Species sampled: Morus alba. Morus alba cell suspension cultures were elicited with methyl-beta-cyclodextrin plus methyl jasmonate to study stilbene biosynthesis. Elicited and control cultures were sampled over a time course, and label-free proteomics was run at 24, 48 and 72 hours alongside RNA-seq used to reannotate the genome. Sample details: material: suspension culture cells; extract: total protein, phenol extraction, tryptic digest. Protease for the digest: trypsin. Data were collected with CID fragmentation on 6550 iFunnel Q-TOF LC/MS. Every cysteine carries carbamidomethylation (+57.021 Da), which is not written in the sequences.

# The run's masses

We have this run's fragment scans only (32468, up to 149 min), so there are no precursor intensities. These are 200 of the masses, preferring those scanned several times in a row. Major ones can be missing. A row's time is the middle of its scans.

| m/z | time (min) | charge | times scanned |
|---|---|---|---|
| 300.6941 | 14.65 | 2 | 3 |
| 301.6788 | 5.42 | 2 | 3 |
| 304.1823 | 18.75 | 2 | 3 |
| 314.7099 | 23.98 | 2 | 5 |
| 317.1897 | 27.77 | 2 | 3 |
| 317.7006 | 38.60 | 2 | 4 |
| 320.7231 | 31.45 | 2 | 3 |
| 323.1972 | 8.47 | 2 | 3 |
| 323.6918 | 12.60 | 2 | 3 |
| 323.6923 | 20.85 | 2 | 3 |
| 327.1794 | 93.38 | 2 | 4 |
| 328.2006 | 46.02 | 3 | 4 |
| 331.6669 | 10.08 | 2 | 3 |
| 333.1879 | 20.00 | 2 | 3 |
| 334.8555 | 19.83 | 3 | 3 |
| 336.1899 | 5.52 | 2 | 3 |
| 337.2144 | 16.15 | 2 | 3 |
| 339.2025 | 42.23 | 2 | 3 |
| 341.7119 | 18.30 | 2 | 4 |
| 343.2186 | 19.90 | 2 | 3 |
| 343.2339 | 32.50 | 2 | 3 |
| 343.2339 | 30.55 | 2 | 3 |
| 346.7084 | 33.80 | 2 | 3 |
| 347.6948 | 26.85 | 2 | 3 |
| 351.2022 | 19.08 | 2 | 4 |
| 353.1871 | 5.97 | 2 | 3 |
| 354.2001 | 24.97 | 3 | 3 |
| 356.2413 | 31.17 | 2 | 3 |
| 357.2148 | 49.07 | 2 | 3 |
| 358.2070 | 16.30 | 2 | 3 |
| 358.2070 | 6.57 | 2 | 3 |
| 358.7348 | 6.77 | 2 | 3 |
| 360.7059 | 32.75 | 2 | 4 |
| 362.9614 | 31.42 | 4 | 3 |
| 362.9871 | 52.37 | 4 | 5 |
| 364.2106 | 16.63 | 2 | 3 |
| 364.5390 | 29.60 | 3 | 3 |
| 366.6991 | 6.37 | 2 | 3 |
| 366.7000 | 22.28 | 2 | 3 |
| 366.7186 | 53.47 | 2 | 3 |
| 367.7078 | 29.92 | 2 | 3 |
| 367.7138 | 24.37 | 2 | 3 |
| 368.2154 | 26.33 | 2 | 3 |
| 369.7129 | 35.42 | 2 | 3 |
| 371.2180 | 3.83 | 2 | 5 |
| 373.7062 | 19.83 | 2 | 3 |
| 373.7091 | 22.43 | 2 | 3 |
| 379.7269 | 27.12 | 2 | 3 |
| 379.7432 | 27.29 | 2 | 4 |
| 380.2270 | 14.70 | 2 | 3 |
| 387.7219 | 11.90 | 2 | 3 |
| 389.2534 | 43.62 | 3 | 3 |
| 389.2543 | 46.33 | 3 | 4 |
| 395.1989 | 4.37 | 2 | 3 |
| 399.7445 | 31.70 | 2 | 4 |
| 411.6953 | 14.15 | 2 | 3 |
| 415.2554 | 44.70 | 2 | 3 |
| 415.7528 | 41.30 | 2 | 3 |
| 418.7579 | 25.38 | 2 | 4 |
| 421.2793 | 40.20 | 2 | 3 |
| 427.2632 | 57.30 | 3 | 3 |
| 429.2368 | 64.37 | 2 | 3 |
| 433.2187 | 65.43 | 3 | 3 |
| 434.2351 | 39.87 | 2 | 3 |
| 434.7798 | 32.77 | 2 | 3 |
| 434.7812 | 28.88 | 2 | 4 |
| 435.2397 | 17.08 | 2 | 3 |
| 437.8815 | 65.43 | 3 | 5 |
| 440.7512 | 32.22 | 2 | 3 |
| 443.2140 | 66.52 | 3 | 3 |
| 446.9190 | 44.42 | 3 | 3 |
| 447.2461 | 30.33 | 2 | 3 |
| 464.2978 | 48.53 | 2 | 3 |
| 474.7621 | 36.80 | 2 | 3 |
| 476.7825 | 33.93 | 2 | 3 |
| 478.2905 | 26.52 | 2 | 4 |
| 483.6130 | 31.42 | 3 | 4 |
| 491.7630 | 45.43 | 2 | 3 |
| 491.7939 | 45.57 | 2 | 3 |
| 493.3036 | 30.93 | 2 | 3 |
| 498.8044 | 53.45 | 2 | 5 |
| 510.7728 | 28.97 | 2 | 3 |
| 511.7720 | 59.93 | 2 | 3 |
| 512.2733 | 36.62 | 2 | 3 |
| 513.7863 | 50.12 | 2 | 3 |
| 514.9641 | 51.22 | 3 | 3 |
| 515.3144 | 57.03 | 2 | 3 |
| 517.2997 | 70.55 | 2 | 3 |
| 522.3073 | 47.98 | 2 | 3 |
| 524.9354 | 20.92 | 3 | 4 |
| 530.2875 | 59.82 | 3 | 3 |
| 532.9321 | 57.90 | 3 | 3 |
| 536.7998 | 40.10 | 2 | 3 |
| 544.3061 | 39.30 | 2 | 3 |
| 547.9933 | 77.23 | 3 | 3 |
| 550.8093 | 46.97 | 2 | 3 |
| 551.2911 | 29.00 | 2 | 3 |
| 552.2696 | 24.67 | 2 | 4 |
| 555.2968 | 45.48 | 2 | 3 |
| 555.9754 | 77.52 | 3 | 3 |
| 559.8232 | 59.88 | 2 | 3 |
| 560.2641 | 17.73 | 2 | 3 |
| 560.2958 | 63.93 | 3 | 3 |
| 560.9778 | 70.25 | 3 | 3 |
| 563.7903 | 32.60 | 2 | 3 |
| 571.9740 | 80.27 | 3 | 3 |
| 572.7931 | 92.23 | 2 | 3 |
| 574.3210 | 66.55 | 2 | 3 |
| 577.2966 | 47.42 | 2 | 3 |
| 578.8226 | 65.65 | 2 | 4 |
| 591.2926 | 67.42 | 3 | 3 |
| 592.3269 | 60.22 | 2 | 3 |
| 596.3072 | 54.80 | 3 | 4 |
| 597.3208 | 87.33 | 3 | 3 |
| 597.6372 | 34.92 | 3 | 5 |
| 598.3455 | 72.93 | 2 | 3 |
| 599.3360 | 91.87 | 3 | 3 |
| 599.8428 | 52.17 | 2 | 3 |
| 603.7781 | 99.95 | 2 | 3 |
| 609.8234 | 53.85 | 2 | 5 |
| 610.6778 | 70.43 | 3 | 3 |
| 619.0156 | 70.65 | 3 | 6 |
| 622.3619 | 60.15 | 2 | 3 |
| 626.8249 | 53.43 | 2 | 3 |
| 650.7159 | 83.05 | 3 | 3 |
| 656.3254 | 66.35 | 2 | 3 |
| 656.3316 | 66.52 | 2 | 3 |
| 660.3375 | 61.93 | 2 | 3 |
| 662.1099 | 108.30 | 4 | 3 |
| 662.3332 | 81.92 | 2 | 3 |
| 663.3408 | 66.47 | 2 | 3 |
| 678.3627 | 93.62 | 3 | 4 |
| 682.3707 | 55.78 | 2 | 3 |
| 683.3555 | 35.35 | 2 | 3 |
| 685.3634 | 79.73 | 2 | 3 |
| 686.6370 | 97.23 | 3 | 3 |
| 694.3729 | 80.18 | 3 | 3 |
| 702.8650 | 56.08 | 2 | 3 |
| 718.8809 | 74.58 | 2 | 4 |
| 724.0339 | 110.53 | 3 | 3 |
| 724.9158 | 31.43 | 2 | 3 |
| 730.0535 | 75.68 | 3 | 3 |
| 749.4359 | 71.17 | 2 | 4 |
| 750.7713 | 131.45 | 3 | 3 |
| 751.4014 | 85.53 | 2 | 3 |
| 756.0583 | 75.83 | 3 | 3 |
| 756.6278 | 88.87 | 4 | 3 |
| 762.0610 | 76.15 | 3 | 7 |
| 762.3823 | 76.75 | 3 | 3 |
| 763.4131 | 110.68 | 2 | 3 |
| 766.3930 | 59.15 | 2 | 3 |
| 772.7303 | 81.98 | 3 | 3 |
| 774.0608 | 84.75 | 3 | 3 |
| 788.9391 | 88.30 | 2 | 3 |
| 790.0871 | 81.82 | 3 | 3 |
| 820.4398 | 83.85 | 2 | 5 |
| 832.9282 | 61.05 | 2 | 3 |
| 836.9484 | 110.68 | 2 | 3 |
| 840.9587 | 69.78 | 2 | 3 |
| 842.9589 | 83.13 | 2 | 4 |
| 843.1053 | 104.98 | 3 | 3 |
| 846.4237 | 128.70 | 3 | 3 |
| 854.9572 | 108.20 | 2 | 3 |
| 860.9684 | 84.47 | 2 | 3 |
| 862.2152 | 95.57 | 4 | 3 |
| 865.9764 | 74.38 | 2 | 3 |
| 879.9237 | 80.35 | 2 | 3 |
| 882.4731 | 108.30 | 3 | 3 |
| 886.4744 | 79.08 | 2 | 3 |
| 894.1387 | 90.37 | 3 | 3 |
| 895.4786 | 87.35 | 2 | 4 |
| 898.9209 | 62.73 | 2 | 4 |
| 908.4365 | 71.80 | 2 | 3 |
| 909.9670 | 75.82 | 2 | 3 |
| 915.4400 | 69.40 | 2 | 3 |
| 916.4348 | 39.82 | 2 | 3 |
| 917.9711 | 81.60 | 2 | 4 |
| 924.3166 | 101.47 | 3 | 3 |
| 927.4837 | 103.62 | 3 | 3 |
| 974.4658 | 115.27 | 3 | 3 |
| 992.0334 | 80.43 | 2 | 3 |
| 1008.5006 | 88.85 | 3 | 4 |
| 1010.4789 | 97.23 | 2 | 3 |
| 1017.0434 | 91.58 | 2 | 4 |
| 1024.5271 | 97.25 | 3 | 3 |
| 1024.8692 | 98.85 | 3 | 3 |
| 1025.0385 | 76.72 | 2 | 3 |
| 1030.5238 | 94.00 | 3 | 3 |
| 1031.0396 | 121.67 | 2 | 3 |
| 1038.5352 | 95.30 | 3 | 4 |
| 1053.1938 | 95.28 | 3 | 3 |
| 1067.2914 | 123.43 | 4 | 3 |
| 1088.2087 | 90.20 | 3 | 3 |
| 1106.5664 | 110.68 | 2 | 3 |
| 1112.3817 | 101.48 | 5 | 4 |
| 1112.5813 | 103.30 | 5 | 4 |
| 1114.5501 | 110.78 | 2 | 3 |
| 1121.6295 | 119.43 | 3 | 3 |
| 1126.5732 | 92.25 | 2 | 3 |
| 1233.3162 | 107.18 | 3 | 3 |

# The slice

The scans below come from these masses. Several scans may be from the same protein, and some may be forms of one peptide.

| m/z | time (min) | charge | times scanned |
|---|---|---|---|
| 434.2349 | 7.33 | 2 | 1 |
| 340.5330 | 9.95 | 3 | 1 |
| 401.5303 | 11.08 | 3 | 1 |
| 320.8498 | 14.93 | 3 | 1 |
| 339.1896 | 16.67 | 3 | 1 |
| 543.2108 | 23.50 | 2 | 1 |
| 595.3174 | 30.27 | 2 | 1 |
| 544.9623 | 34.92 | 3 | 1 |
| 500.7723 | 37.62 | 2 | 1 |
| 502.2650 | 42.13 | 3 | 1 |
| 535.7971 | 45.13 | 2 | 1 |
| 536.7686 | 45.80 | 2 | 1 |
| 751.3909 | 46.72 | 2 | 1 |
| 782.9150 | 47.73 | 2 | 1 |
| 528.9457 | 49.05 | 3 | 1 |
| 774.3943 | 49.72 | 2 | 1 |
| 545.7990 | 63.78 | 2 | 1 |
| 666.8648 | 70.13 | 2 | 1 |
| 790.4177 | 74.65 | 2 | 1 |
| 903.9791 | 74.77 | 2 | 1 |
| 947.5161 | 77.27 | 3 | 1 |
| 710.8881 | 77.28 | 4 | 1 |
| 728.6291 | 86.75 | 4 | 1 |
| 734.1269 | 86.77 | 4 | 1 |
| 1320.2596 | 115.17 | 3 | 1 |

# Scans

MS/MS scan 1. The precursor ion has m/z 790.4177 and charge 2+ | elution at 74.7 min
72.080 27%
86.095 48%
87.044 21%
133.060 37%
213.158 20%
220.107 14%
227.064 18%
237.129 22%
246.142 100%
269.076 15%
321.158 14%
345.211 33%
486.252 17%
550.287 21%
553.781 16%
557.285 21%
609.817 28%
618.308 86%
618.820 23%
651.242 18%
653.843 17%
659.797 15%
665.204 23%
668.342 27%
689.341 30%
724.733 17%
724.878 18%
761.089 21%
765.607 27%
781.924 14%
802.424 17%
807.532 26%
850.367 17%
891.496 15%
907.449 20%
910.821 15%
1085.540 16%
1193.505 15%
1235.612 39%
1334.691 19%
Peptide call: VHDVVEVLASGEVLN - fair
Protein: Purple acid phosphatase (L484_000649, W9SPY4, Morus notabilis), if the peptide is right
Peaks accounted for: 246.142 [y2], 618.308 [y6], 86.095 [imm. L/I], 1235.612 [b12], 133.060 [y1], 345.211 [y3], 689.341 [y7], 72.080 [imm. V], 237.129 [b2], 550.287 [b5], 213.158 [internal VL], 1334.691 [b13], 802.424 [y8], 553.781 [b11++], 891.496 [b8]

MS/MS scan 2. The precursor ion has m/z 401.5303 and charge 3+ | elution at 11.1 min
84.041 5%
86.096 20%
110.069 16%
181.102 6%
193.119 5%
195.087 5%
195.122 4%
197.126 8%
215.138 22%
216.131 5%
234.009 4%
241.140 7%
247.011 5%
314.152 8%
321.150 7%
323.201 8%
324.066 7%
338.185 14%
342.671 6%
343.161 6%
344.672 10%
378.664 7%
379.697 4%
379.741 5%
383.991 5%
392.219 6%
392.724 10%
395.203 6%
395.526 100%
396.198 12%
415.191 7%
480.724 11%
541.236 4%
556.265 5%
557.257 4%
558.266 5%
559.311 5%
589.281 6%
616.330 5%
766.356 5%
Peptide call: ELGHHAGYYR - good
Protein: Carboxypeptidase (L484_020625, W9SXH8, Morus notabilis)
Peaks accounted for: 395.526 [prec-H2O+++], 215.138 [a2], 86.096 [imm. L/I], 110.069 [imm. H], 338.185 [y2], 480.724 [y8++], 314.152 [b6-H2O++], 321.150 [y2-NH3], 342.671 [b7-H2O++], 556.265 [b5-H2O], 195.087 [internal GH], 558.266 [y4], 766.356 [y6], 541.236 [y4-NH3]

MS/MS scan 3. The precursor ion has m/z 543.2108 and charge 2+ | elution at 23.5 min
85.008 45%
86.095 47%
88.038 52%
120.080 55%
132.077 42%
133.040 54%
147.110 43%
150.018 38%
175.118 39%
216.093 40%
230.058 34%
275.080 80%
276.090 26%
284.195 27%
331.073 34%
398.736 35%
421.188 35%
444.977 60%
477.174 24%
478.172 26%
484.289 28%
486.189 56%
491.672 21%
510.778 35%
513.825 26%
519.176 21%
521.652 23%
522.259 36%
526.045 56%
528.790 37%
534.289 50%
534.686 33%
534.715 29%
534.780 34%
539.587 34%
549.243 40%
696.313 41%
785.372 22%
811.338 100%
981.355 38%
Peptide call: NCDFQMDR - firm
Protein: Small ribosomal subunit protein uS2 (L484_020343, W9RN56, Morus notabilis)
Peaks accounted for: 811.338 [y6], 275.080 [b2], 486.189 [y7++], 120.080 [imm. F], 88.038 [imm. D], 696.313 [y5], 549.243 [y4], 175.118 [y1], 421.188 [y3]

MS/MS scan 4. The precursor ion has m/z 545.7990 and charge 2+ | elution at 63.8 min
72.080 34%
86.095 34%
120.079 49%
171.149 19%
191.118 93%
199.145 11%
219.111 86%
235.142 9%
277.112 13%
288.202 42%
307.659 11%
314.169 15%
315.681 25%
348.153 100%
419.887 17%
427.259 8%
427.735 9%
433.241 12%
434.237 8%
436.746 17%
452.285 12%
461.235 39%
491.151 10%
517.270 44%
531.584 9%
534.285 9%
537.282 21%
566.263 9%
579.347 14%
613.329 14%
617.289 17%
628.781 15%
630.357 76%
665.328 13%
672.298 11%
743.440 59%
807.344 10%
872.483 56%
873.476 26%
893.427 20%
Peptide call: AFEIINDLR - firm
Protein: Peroxidase (L484_001961, W9SM58, Morus notabilis)
Peaks accounted for: 348.153 [b3], 191.118 [a2], 219.111 [b2], 630.357 [y5], 743.440 [y6], 872.483 [y7], 120.079 [imm. F], 517.270 [y4], 288.202 [y2], 461.235 [b4], 86.095 [imm. L/I], 315.681 [y5++], 537.282 [prec-NH3++], 436.746 [y7++], 613.329 [y5-NH3], 433.241 [a4], 427.735 [y7-H2O++]

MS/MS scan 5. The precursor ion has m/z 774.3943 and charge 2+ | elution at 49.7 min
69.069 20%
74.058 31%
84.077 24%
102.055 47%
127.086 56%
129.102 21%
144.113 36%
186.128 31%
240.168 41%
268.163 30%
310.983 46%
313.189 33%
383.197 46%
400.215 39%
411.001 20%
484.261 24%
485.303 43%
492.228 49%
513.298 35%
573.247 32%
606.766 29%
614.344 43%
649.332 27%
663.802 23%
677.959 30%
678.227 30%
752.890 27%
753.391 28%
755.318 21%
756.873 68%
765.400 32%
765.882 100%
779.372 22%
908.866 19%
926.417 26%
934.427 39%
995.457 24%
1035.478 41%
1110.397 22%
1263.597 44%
Peptide call: K[+43.0058]LDLTAEELSEEK - tentative
Protein: Malate dehydrogenase (L484_021433, W9RPQ1, Morus notabilis), if the peptide is right
Peaks accounted for: 492.228 [y4], 102.055 [imm. E], 614.344 [b5], 485.303 [a4], 1035.478 [y9], 934.427 [y8], 400.215 [b3], 144.113 [a1], 513.298 [b4], 268.163 [b2-NH3], 129.102 [y1-H2O]

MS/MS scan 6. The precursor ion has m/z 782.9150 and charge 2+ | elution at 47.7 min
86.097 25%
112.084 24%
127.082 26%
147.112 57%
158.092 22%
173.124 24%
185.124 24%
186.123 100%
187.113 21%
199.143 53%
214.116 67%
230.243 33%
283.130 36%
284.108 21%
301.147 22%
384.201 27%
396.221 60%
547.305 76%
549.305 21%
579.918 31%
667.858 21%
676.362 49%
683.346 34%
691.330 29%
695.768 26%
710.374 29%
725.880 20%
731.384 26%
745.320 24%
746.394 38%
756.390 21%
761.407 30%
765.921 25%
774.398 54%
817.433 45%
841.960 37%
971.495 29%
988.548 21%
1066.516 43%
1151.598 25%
Peptide call: NVSIYK[+43.0058]AQASALEK - good
Protein: Malate dehydrogenase (L484_021433, W9RPQ1, Morus notabilis)
Peaks accounted for: 186.123 [a2], 547.305 [y5], 214.116 [b2], 396.221 [b4-H2O], 147.112 [y1], 774.398 [prec-NH3++], 676.362 [y12++], 817.433 [y8], 746.394 [y7], 971.495 [y9-NH3], 86.097 [imm. L/I], 1151.598 [y10], 301.147 [b3], 667.858 [y12-NH3++], 988.548 [y9], 725.880 [y13++]

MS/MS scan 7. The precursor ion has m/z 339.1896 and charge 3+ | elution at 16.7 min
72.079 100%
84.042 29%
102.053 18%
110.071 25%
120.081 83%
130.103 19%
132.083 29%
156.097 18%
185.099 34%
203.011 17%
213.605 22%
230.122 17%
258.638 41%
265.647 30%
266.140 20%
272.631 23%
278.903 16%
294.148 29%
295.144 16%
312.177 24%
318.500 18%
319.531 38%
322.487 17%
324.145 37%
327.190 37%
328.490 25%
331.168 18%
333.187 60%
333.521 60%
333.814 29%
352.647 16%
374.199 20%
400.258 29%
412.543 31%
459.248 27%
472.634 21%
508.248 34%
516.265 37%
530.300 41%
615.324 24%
Peptide call: SRLEAFHR - fair
Protein: adenylate kinase (L484_002680, W9RSI3, Morus notabilis), if the peptide is right
Peaks accounted for: 120.081 [imm. F], 333.521 [prec-H2O+++ M+1], 333.187 [prec-H2O+++], 265.647 [y4++], 459.248 [y3], 110.071 [imm. H], 312.177 [y2], 230.122 [y3++]

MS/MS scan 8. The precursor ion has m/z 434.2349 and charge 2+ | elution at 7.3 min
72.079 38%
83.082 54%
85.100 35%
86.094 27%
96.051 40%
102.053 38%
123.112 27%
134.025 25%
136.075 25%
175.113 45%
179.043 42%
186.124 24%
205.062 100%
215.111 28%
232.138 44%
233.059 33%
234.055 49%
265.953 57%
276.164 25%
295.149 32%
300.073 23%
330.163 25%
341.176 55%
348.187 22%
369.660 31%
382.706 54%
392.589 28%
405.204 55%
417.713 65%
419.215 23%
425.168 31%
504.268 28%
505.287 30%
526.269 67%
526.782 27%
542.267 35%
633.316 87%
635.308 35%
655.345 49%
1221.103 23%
Peptide call: NPIHGNSK isolated at M+1 - good
Protein: Phospholipase D (L484_025784, W9R3T9, Morus notabilis)
Peaks accounted for: 633.316 [b6], 405.204 [y4], 655.345 [y6], 542.267 [y5], 86.094 [imm. L/I], 348.187 [y3]

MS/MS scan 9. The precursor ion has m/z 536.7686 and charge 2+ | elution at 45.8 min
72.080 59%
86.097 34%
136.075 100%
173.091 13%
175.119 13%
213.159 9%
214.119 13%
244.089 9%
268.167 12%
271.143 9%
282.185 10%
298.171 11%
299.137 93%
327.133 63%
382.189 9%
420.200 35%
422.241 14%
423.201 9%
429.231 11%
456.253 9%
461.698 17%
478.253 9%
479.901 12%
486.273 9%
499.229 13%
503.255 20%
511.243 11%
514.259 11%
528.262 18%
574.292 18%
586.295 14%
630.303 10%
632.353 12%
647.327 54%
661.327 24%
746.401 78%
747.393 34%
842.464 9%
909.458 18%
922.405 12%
Peptide call: YYVNLMNR - firm
Protein: Peroxidase (L484_001961, W9SM58, Morus notabilis)
Peaks accounted for: 136.075 [imm. Y], 299.137 [a2], 746.401 [y6], 327.133 [b2], 72.080 [imm. V], 647.327 [y5], 420.200 [y3], 86.097 [imm. L/I], 909.458 [y7], 175.119 [y1], 214.119 [internal VN], 630.303 [y5-NH3]

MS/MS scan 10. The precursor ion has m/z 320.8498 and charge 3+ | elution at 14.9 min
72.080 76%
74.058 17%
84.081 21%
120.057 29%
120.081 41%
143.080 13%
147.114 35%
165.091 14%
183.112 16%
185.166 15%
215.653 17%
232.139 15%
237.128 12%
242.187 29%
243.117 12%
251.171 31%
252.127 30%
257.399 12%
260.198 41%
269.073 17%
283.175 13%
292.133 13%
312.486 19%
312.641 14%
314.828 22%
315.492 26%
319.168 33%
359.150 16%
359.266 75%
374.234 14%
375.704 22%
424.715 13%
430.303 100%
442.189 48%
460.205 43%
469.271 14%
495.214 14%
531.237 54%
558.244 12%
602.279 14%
Peptide call: KDDTAAVLK - firm
Protein: adenylate kinase (L484_002680, W9RSI3, Morus notabilis)
Peaks accounted for: 430.303 [y4], 72.080 [imm. V], 359.266 [y3], 531.237 [b5], 442.189 [b4-H2O], 460.205 [b4], 260.198 [y2], 147.114 [y1], 251.171 [y5++], 242.187 [y2-H2O], 84.081 [imm. K-NH3], 215.653 [y4++], 359.150 [b3], 602.279 [b6], 143.080 [internal AA]

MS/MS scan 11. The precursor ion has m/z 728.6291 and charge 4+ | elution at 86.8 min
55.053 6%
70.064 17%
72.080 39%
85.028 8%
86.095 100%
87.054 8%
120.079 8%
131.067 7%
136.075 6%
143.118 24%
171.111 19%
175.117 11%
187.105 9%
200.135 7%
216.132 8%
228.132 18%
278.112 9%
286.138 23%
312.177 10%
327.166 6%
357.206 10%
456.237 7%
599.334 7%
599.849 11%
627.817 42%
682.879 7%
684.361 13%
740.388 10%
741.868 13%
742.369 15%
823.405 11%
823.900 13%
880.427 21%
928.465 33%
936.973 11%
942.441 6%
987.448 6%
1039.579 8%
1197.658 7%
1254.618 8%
Peptide call: GIDVQQVSLVINYDLPTQPENYLHR - firm
Protein: RNA helicase (L484_027308, W9QUQ5, Morus notabilis)
Peaks accounted for: 86.095 [imm. L/I], 627.817 [y10++], 72.080 [imm. V], 928.465 [y7], 143.118 [a2], 286.138 [b3], 880.427 [y14++], 171.111 [b2], 70.064 [imm. P], 742.369 [y12++ M+1], 823.900 [y13++ M+1], 741.868 [y12++], 684.361 [y11++], 175.117 [y1], 823.405 [y13++], 936.973 [y15++], 312.177 [y2], 740.388 [b7], 278.112 [internal NY], 1254.618 [y10], 1039.579 [b10], 136.075 [imm. Y], 327.166 [internal PTQ]

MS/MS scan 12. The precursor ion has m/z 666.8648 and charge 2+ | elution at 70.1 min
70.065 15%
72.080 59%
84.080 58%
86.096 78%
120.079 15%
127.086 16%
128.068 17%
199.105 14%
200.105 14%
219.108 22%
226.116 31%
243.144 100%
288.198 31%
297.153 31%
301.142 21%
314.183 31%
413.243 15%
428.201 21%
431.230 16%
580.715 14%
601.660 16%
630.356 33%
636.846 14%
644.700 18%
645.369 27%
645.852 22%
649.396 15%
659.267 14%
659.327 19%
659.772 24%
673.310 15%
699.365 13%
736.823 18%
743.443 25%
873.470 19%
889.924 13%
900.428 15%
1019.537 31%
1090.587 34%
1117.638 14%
Relative to scan 4, this peptide measures about 242.13 Da heavier. The peaks in common include scan 4's y2, y5 and y6.
Peptide call: AK[+43.0058]AFEIINDLR - good
Protein: Peroxidase (L484_001961, W9SM58, Morus notabilis)
Peaks accounted for: 243.144 [b2], 86.096 [imm. L/I], 1090.587 [y9], 630.356 [y5], 297.153 [b3-NH3], 314.183 [b3], 288.198 [y2], 1019.537 [y8], 226.116 [b2-NH3], 743.443 [y6], 120.079 [imm. F]

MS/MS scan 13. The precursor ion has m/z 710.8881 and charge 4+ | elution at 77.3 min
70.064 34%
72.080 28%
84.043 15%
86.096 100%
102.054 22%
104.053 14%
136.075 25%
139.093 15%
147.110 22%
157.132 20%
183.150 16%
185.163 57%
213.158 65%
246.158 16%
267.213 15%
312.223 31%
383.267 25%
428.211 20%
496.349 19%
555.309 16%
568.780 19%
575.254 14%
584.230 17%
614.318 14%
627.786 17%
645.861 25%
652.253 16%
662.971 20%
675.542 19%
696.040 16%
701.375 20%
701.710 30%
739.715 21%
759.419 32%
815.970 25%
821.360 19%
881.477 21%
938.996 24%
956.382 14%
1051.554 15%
Peptide call: VIVAIENPQDMIVQSARPYGQTAVLK - good
Protein: Small ribosomal subunit protein uS2 (L484_020343, W9RN56, Morus notabilis)
Peaks accounted for: 86.096 [imm. L/I], 213.158 [b2], 185.163 [a2], 70.064 [imm. P], 759.419 [y14++], 312.223 [b3], 701.710 [y19+++ M+1], 72.080 [imm. V], 815.970 [y15++], 383.267 [b4], 136.075 [imm. Y], 645.861 [y12++], 938.996 [y17++], 147.110 [y1], 102.054 [imm. E], 881.477 [y16++], 701.375 [y19+++], 428.211 [internal AIEN], 496.349 [b5], 1051.554 [y19++], 84.043 [imm. E-H2O], 104.053 [imm. M]

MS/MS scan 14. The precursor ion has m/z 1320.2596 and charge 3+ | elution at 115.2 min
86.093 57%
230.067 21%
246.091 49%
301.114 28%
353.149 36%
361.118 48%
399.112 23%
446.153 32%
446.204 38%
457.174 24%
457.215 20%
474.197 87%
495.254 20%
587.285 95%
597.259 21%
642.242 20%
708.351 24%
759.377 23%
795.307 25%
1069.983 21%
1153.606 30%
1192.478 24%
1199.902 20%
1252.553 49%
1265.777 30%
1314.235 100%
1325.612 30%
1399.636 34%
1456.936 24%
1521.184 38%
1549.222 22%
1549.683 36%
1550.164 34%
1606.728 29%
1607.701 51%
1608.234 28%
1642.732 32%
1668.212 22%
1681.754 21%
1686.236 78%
Peptide call: MNDILSADGQDFFTTYDEVYDTFDAMGLHEN[+0.9840]LLR isolated at M+1 - good
Protein: RNA helicase (L484_027308, W9QUQ5, Morus notabilis)
Peaks accounted for: 1314.235 [prec-NH3+++], 587.285 [b5], 474.197 [b4], 1686.236 [y29++], 246.091 [b2], 1252.553 [y21++], 361.118 [b3], 446.204 [a4], 1521.184 [y25++], 1549.683 [y26++], 1399.636 [y23++], 1642.732 [y28++], 301.114 [internal DGQ], 457.174 [b4-NH3], 759.377 [y13++], 1069.983 [y18++]

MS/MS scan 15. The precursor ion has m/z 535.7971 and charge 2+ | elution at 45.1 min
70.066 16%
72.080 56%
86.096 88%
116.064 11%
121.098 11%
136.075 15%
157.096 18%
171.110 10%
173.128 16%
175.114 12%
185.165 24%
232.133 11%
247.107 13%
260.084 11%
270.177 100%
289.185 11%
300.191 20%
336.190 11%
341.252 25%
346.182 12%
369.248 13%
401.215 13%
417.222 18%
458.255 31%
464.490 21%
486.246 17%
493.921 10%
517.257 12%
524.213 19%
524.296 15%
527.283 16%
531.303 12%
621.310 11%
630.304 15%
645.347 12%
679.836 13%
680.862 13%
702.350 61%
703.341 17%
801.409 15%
Peptide call: VGLVGDLANGR - good
Protein: aspartate carbamoyltransferase (L484_012465, W9R0R5, Morus notabilis)
Peaks accounted for: 270.177 [b3], 86.096 [imm. L/I], 702.350 [y7], 72.080 [imm. V], 341.252 [a4], 157.096 [b2], 417.222 [y4], 527.283 [prec-NH3++], 801.409 [y8], 401.215 [y8++], 369.248 [b4], 346.182 [y3]

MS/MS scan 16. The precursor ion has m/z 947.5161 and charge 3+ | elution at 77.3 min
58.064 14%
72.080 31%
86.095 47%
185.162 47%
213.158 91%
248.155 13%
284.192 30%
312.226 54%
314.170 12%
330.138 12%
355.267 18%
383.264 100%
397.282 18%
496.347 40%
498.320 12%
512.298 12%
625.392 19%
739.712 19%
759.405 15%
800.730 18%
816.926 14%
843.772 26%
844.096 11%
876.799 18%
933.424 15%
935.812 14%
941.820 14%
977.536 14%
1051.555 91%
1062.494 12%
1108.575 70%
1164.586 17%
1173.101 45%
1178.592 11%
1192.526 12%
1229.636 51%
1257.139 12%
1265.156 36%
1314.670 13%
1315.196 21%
Same neutral mass as scan 13, at another charge and at about the same time. The peaks in common include that scan's b2, b3, b4, b5 and y19++.
Peptide call: VIVAIENPQDMIVQSARPYGQTAVLK - tentative
Protein: Small ribosomal subunit protein uS2 (L484_020343, W9RN56, Morus notabilis), if the peptide is right
Peaks accounted for: 383.264 [b4], 213.158 [b2], 1051.555 [y19++], 1108.575 [y20++], 312.226 [b3], 1229.636 [y22++], 86.095 [imm. L/I], 185.162 [a2], 1173.101 [y21++], 496.347 [b5], 1265.156 [y23++], 72.080 [imm. V], 843.772 [y23+++], 625.392 [b6], 397.282 [internal IVAI], 355.267 [a4], 876.799 [y24+++], 1164.586 [y21-NH3++], 314.170 [internal AIE]

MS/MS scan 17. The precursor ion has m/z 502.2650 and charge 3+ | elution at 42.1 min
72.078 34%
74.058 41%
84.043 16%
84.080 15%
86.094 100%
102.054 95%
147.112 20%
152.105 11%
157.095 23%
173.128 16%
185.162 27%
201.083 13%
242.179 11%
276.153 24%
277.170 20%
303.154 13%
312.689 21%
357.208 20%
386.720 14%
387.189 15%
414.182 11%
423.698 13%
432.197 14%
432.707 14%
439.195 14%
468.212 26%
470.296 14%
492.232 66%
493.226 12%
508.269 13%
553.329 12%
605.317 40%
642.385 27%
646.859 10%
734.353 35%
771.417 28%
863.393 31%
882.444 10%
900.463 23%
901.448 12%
Peptide call: KLDLTAEELSEEK - firm
Protein: Malate dehydrogenase (L484_021433, W9RPQ1, Morus notabilis)
Peaks accounted for: 86.094 [imm. L/I], 102.054 [imm. E], 492.232 [y4], 605.317 [y5], 734.353 [y6], 863.393 [y7], 771.417 [b7], 642.385 [b6], 276.153 [y2], 900.463 [b8], 312.689 [b6-H2O++], 277.170 [b5-H2O++], 147.112 [y1], 357.208 [b3], 84.043 [imm. E-H2O], 84.080 [imm. K-NH3], 387.189 [y3-H2O], 432.197 [y7++], 470.296 [b4], 303.154 [y5++], 553.329 [b5-H2O], 882.444 [b8-H2O]

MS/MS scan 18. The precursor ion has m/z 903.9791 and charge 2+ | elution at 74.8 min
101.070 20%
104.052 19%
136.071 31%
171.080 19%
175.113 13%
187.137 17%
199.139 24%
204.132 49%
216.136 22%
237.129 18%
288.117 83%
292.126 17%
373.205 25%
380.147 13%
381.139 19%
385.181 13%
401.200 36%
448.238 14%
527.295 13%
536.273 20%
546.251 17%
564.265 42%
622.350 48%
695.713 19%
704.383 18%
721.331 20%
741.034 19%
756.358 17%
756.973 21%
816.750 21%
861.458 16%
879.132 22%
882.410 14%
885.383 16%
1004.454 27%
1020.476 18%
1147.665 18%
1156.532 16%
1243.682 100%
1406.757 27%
Peptide call: TDAIYPATLETISNIGK - good
Protein: 26S proteasome non-ATPase regulatory subunit 11 (L484_020511, W9SB87, Morus notabilis)
Peaks accounted for: 1243.682 [y12], 288.117 [b3], 204.132 [y2], 622.350 [y12++], 564.265 [b5], 401.200 [b4], 1406.757 [y13], 373.205 [a4], 546.251 [b5-H2O], 861.458 [y8]

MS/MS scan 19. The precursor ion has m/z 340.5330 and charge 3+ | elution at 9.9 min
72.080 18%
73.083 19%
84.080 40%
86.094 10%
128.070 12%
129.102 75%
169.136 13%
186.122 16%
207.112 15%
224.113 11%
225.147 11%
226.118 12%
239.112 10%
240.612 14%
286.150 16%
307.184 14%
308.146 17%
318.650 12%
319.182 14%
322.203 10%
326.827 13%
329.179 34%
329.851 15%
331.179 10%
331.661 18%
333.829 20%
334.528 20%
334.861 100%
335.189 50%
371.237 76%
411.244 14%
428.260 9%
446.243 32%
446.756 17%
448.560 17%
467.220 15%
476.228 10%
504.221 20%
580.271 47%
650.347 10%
Peptide call: KFMNKPVR - fair
Protein: RNA helicase (L484_027308, W9QUQ5, Morus notabilis), if the peptide is right
Peaks accounted for: 334.861 [prec-NH3+++], 371.237 [y3], 84.080 [imm. K-NH3], 446.243 [y7++], 504.221 [b4-NH3], 334.528 [prec-H2O+++], 72.080 [imm. V], 186.122 [y3++]

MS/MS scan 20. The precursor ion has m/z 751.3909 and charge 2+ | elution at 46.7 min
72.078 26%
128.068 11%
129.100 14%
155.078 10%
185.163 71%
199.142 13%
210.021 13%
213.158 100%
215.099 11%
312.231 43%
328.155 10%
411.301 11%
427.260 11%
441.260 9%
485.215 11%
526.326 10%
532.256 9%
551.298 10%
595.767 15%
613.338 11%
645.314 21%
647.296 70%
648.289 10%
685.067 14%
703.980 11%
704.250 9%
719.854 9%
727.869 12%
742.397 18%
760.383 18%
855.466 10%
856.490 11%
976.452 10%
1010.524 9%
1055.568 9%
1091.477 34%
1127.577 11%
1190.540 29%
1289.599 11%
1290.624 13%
Peptide call: IVVVDSELPGSGSDK - good
Protein: Phospholipase D (L484_025784, W9R3T9, Morus notabilis)
Peaks accounted for: 213.158 [b2], 185.163 [a2], 647.296 [y7], 312.231 [b3], 1091.477 [y11], 1190.540 [y12], 72.078 [imm. V], 645.314 [y13++], 742.397 [b7], 760.383 [y8], 199.142 [internal VV], 1289.599 [y13], 411.301 [b4], 526.326 [b5], 855.466 [b8], 976.452 [y10]

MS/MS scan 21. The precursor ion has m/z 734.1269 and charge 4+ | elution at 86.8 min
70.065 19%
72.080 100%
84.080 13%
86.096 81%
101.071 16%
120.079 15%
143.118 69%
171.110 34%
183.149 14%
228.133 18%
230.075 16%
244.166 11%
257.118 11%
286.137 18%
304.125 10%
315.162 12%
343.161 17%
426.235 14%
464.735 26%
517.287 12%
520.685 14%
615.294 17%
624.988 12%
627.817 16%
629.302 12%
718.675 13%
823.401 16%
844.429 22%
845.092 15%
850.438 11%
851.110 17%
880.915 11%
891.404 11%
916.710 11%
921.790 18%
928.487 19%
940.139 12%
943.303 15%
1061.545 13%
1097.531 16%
Peptide call: no reliable match

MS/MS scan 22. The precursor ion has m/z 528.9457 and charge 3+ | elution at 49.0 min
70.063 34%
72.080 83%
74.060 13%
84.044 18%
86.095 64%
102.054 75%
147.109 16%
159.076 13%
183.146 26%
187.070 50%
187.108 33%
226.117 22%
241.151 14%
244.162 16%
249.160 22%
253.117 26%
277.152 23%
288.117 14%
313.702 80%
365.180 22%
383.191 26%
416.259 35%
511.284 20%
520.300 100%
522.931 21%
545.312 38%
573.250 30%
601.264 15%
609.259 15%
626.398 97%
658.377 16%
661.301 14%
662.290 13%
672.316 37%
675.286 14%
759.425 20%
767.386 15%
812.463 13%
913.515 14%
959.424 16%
Peptide call: VSGVDDVTGEPLIQR - good
Protein: adenylate kinase (L484_002680, W9RSI3, Morus notabilis)
Peaks accounted for: 626.398 [y5], 72.080 [imm. V], 313.702 [y5++], 102.054 [imm. E], 86.095 [imm. L/I], 187.070 [internal GE], 672.316 [b7], 416.259 [y3], 70.063 [imm. P], 187.108 [b2], 573.250 [b6], 226.117 [b3-H2O], 84.044 [imm. E-H2O], 959.424 [b10], 288.117 [internal TGE], 913.515 [y8], 812.463 [y7], 159.076 [internal TG], 74.060 [imm. T]

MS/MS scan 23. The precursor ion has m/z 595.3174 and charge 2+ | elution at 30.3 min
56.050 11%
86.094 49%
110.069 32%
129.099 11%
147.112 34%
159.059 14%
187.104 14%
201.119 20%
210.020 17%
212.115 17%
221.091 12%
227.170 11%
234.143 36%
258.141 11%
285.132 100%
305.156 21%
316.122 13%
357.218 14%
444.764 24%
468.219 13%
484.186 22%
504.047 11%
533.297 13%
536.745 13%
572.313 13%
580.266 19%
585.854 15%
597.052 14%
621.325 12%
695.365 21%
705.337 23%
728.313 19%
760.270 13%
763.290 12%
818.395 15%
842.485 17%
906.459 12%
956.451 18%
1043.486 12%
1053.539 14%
Peptide call: unassigned

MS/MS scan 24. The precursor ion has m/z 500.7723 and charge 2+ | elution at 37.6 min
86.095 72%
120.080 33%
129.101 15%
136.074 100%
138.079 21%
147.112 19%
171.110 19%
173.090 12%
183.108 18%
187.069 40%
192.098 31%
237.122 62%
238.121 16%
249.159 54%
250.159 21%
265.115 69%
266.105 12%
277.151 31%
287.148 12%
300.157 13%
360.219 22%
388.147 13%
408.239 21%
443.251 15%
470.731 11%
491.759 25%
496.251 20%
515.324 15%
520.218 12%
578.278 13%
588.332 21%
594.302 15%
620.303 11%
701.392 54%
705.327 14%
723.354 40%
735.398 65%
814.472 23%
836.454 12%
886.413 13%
Peptide call: DALGEVAVAR - good
Protein: Purple acid phosphatase (L484_000649, W9SPY4, Morus notabilis)
Peaks accounted for: 86.095 [imm. L/I], 701.392 [y7], 187.069 [b2], 491.759 [prec-H2O++], 814.472 [y8], 515.324 [y5], 443.251 [y9++], 300.157 [b3]

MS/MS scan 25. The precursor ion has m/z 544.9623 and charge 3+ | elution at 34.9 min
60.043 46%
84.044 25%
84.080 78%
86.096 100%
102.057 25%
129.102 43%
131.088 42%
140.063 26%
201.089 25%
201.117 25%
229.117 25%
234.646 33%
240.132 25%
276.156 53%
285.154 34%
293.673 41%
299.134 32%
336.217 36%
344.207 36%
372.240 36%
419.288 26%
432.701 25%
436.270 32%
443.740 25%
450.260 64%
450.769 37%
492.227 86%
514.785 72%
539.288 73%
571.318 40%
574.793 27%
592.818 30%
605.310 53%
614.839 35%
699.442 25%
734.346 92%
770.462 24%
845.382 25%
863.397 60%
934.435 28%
Against scan 17, this peptide measures about 128.09 Da heavier. Recurring here: scan 17's y2, y4, y5, y6 and y7. Moved by the same mass: that scan's b6 to 770.462 (b7 here).
Peptide call: KKLDLTAEELSEEK - firm
Protein: Malate dehydrogenase (L484_021433, W9RPQ1, Morus notabilis)
Peaks accounted for: 86.096 [imm. L/I], 734.346 [y6], 492.227 [y4], 84.080 [imm. K-NH3], 539.288 [prec-NH3+++], 514.785 [b9++], 450.260 [b8++], 863.397 [y7], 605.310 [y5], 276.156 [y2], 60.043 [imm. S], 129.102 [b2++], 571.318 [b10++], 614.839 [b11++], 234.646 [b4-NH3++], 934.435 [y8], 574.793 [y10++], 699.442 [b6], 84.044 [imm. E-H2O], 845.382 [y7-H2O], 229.117 [internal LD], 770.462 [b7]

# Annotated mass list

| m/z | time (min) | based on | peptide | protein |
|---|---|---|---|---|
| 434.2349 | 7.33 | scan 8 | NPIHGNSK isolated at M+1 | Phospholipase D (W9R3T9) |
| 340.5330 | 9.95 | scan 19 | KFMNKPVR (uncertain) | RNA helicase (W9QUQ5), if the peptide is right |
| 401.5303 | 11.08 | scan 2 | ELGHHAGYYR | Carboxypeptidase (W9SXH8) |
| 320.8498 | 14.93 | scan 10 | KDDTAAVLK | adenylate kinase (W9RSI3) |
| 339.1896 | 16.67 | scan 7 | SRLEAFHR (uncertain) | adenylate kinase (W9RSI3), if the peptide is right |
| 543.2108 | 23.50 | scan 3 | NCDFQMDR | Small ribosomal subunit protein uS2 (W9RN56) |
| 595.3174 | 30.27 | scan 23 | unknown | - |
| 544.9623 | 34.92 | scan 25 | KKLDLTAEELSEEK | Malate dehydrogenase (W9RPQ1) |
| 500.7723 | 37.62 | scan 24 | DALGEVAVAR | Purple acid phosphatase (W9SPY4) |
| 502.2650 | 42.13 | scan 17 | KLDLTAEELSEEK | Malate dehydrogenase (W9RPQ1) |
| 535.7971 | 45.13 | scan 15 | VGLVGDLANGR | aspartate carbamoyltransferase (W9R0R5) |
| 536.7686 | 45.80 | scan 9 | YYVNLMNR | Peroxidase (W9SM58) |
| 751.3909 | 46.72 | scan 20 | IVVVDSELPGSGSDK | Phospholipase D (W9R3T9) |
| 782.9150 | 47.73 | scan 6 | NVSIYK[+43.0058]AQASALEK | Malate dehydrogenase (W9RPQ1) |
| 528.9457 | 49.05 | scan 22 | VSGVDDVTGEPLIQR | adenylate kinase (W9RSI3) |
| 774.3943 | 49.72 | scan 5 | K[+43.0058]LDLTAEELSEEK (only a guess) | Malate dehydrogenase (W9RPQ1), if the peptide is right |
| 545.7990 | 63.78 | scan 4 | AFEIINDLR | Peroxidase (W9SM58) |
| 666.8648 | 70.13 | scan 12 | AK[+43.0058]AFEIINDLR | Peroxidase (W9SM58) |
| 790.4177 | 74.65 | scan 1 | VHDVVEVLASGEVLN (uncertain) | Purple acid phosphatase (W9SPY4), if the peptide is right |
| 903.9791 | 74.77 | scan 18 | TDAIYPATLETISNIGK | 26S proteasome non-ATPase regulatory subunit 11 (W9SB87) |
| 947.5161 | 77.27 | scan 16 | VIVAIENPQDMIVQSARPYGQTAVLK (uncertain) | Small ribosomal subunit protein uS2 (W9RN56), if the peptide is right |
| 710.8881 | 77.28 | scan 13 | VIVAIENPQDMIVQSARPYGQTAVLK | Small ribosomal subunit protein uS2 (W9RN56) |
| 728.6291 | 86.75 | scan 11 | GIDVQQVSLVINYDLPTQPENYLHR | RNA helicase (W9QUQ5) |
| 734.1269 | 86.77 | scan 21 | unknown | - |
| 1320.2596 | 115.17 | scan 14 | MNDILSADGQDFFTTYDEVYDTFDAMGLHEN[+0.9840]LLR isolated at M+1 | RNA helicase (W9QUQ5) |

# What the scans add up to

- Scans 3 and 13: 2 peptides of Small ribosomal subunit protein uS2 (L484_020343, W9RN56, Morus notabilis). These scans cover residues 27-34 and 62-87 of its 294 residues. Scan 16 may belong here too.
- Scans 4, 9 and 12: 3 peptides of Peroxidase (L484_001961, W9SM58, Morus notabilis). These scans cover residues 109-119 and 262-269 of its 350 residues.
- Scans 6, 17 and 25: 3 peptides of Malate dehydrogenase (L484_021433, W9RPQ1, Morus notabilis). These scans cover residues 107-120 and 312-325 of its 333 residues. Scan 5 may belong here too.
- Scans 8 and 20: 2 peptides of Phospholipase D (L484_025784, W9R3T9, Morus notabilis). These scans cover residues 133-140 and 334-348 of its 808 residues.
- Scans 10 and 22: 2 peptides of adenylate kinase (L484_002680, W9RSI3, Morus notabilis). These scans cover residues 173-196 of its 241 residues. Scan 7 may belong here too.
- Scans 11 and 14: 2 peptides of RNA helicase (L484_027308, W9QUQ5, Morus notabilis). These scans cover residues 464-497 and 786-810 of its 857 residues. Scan 19 may belong here too.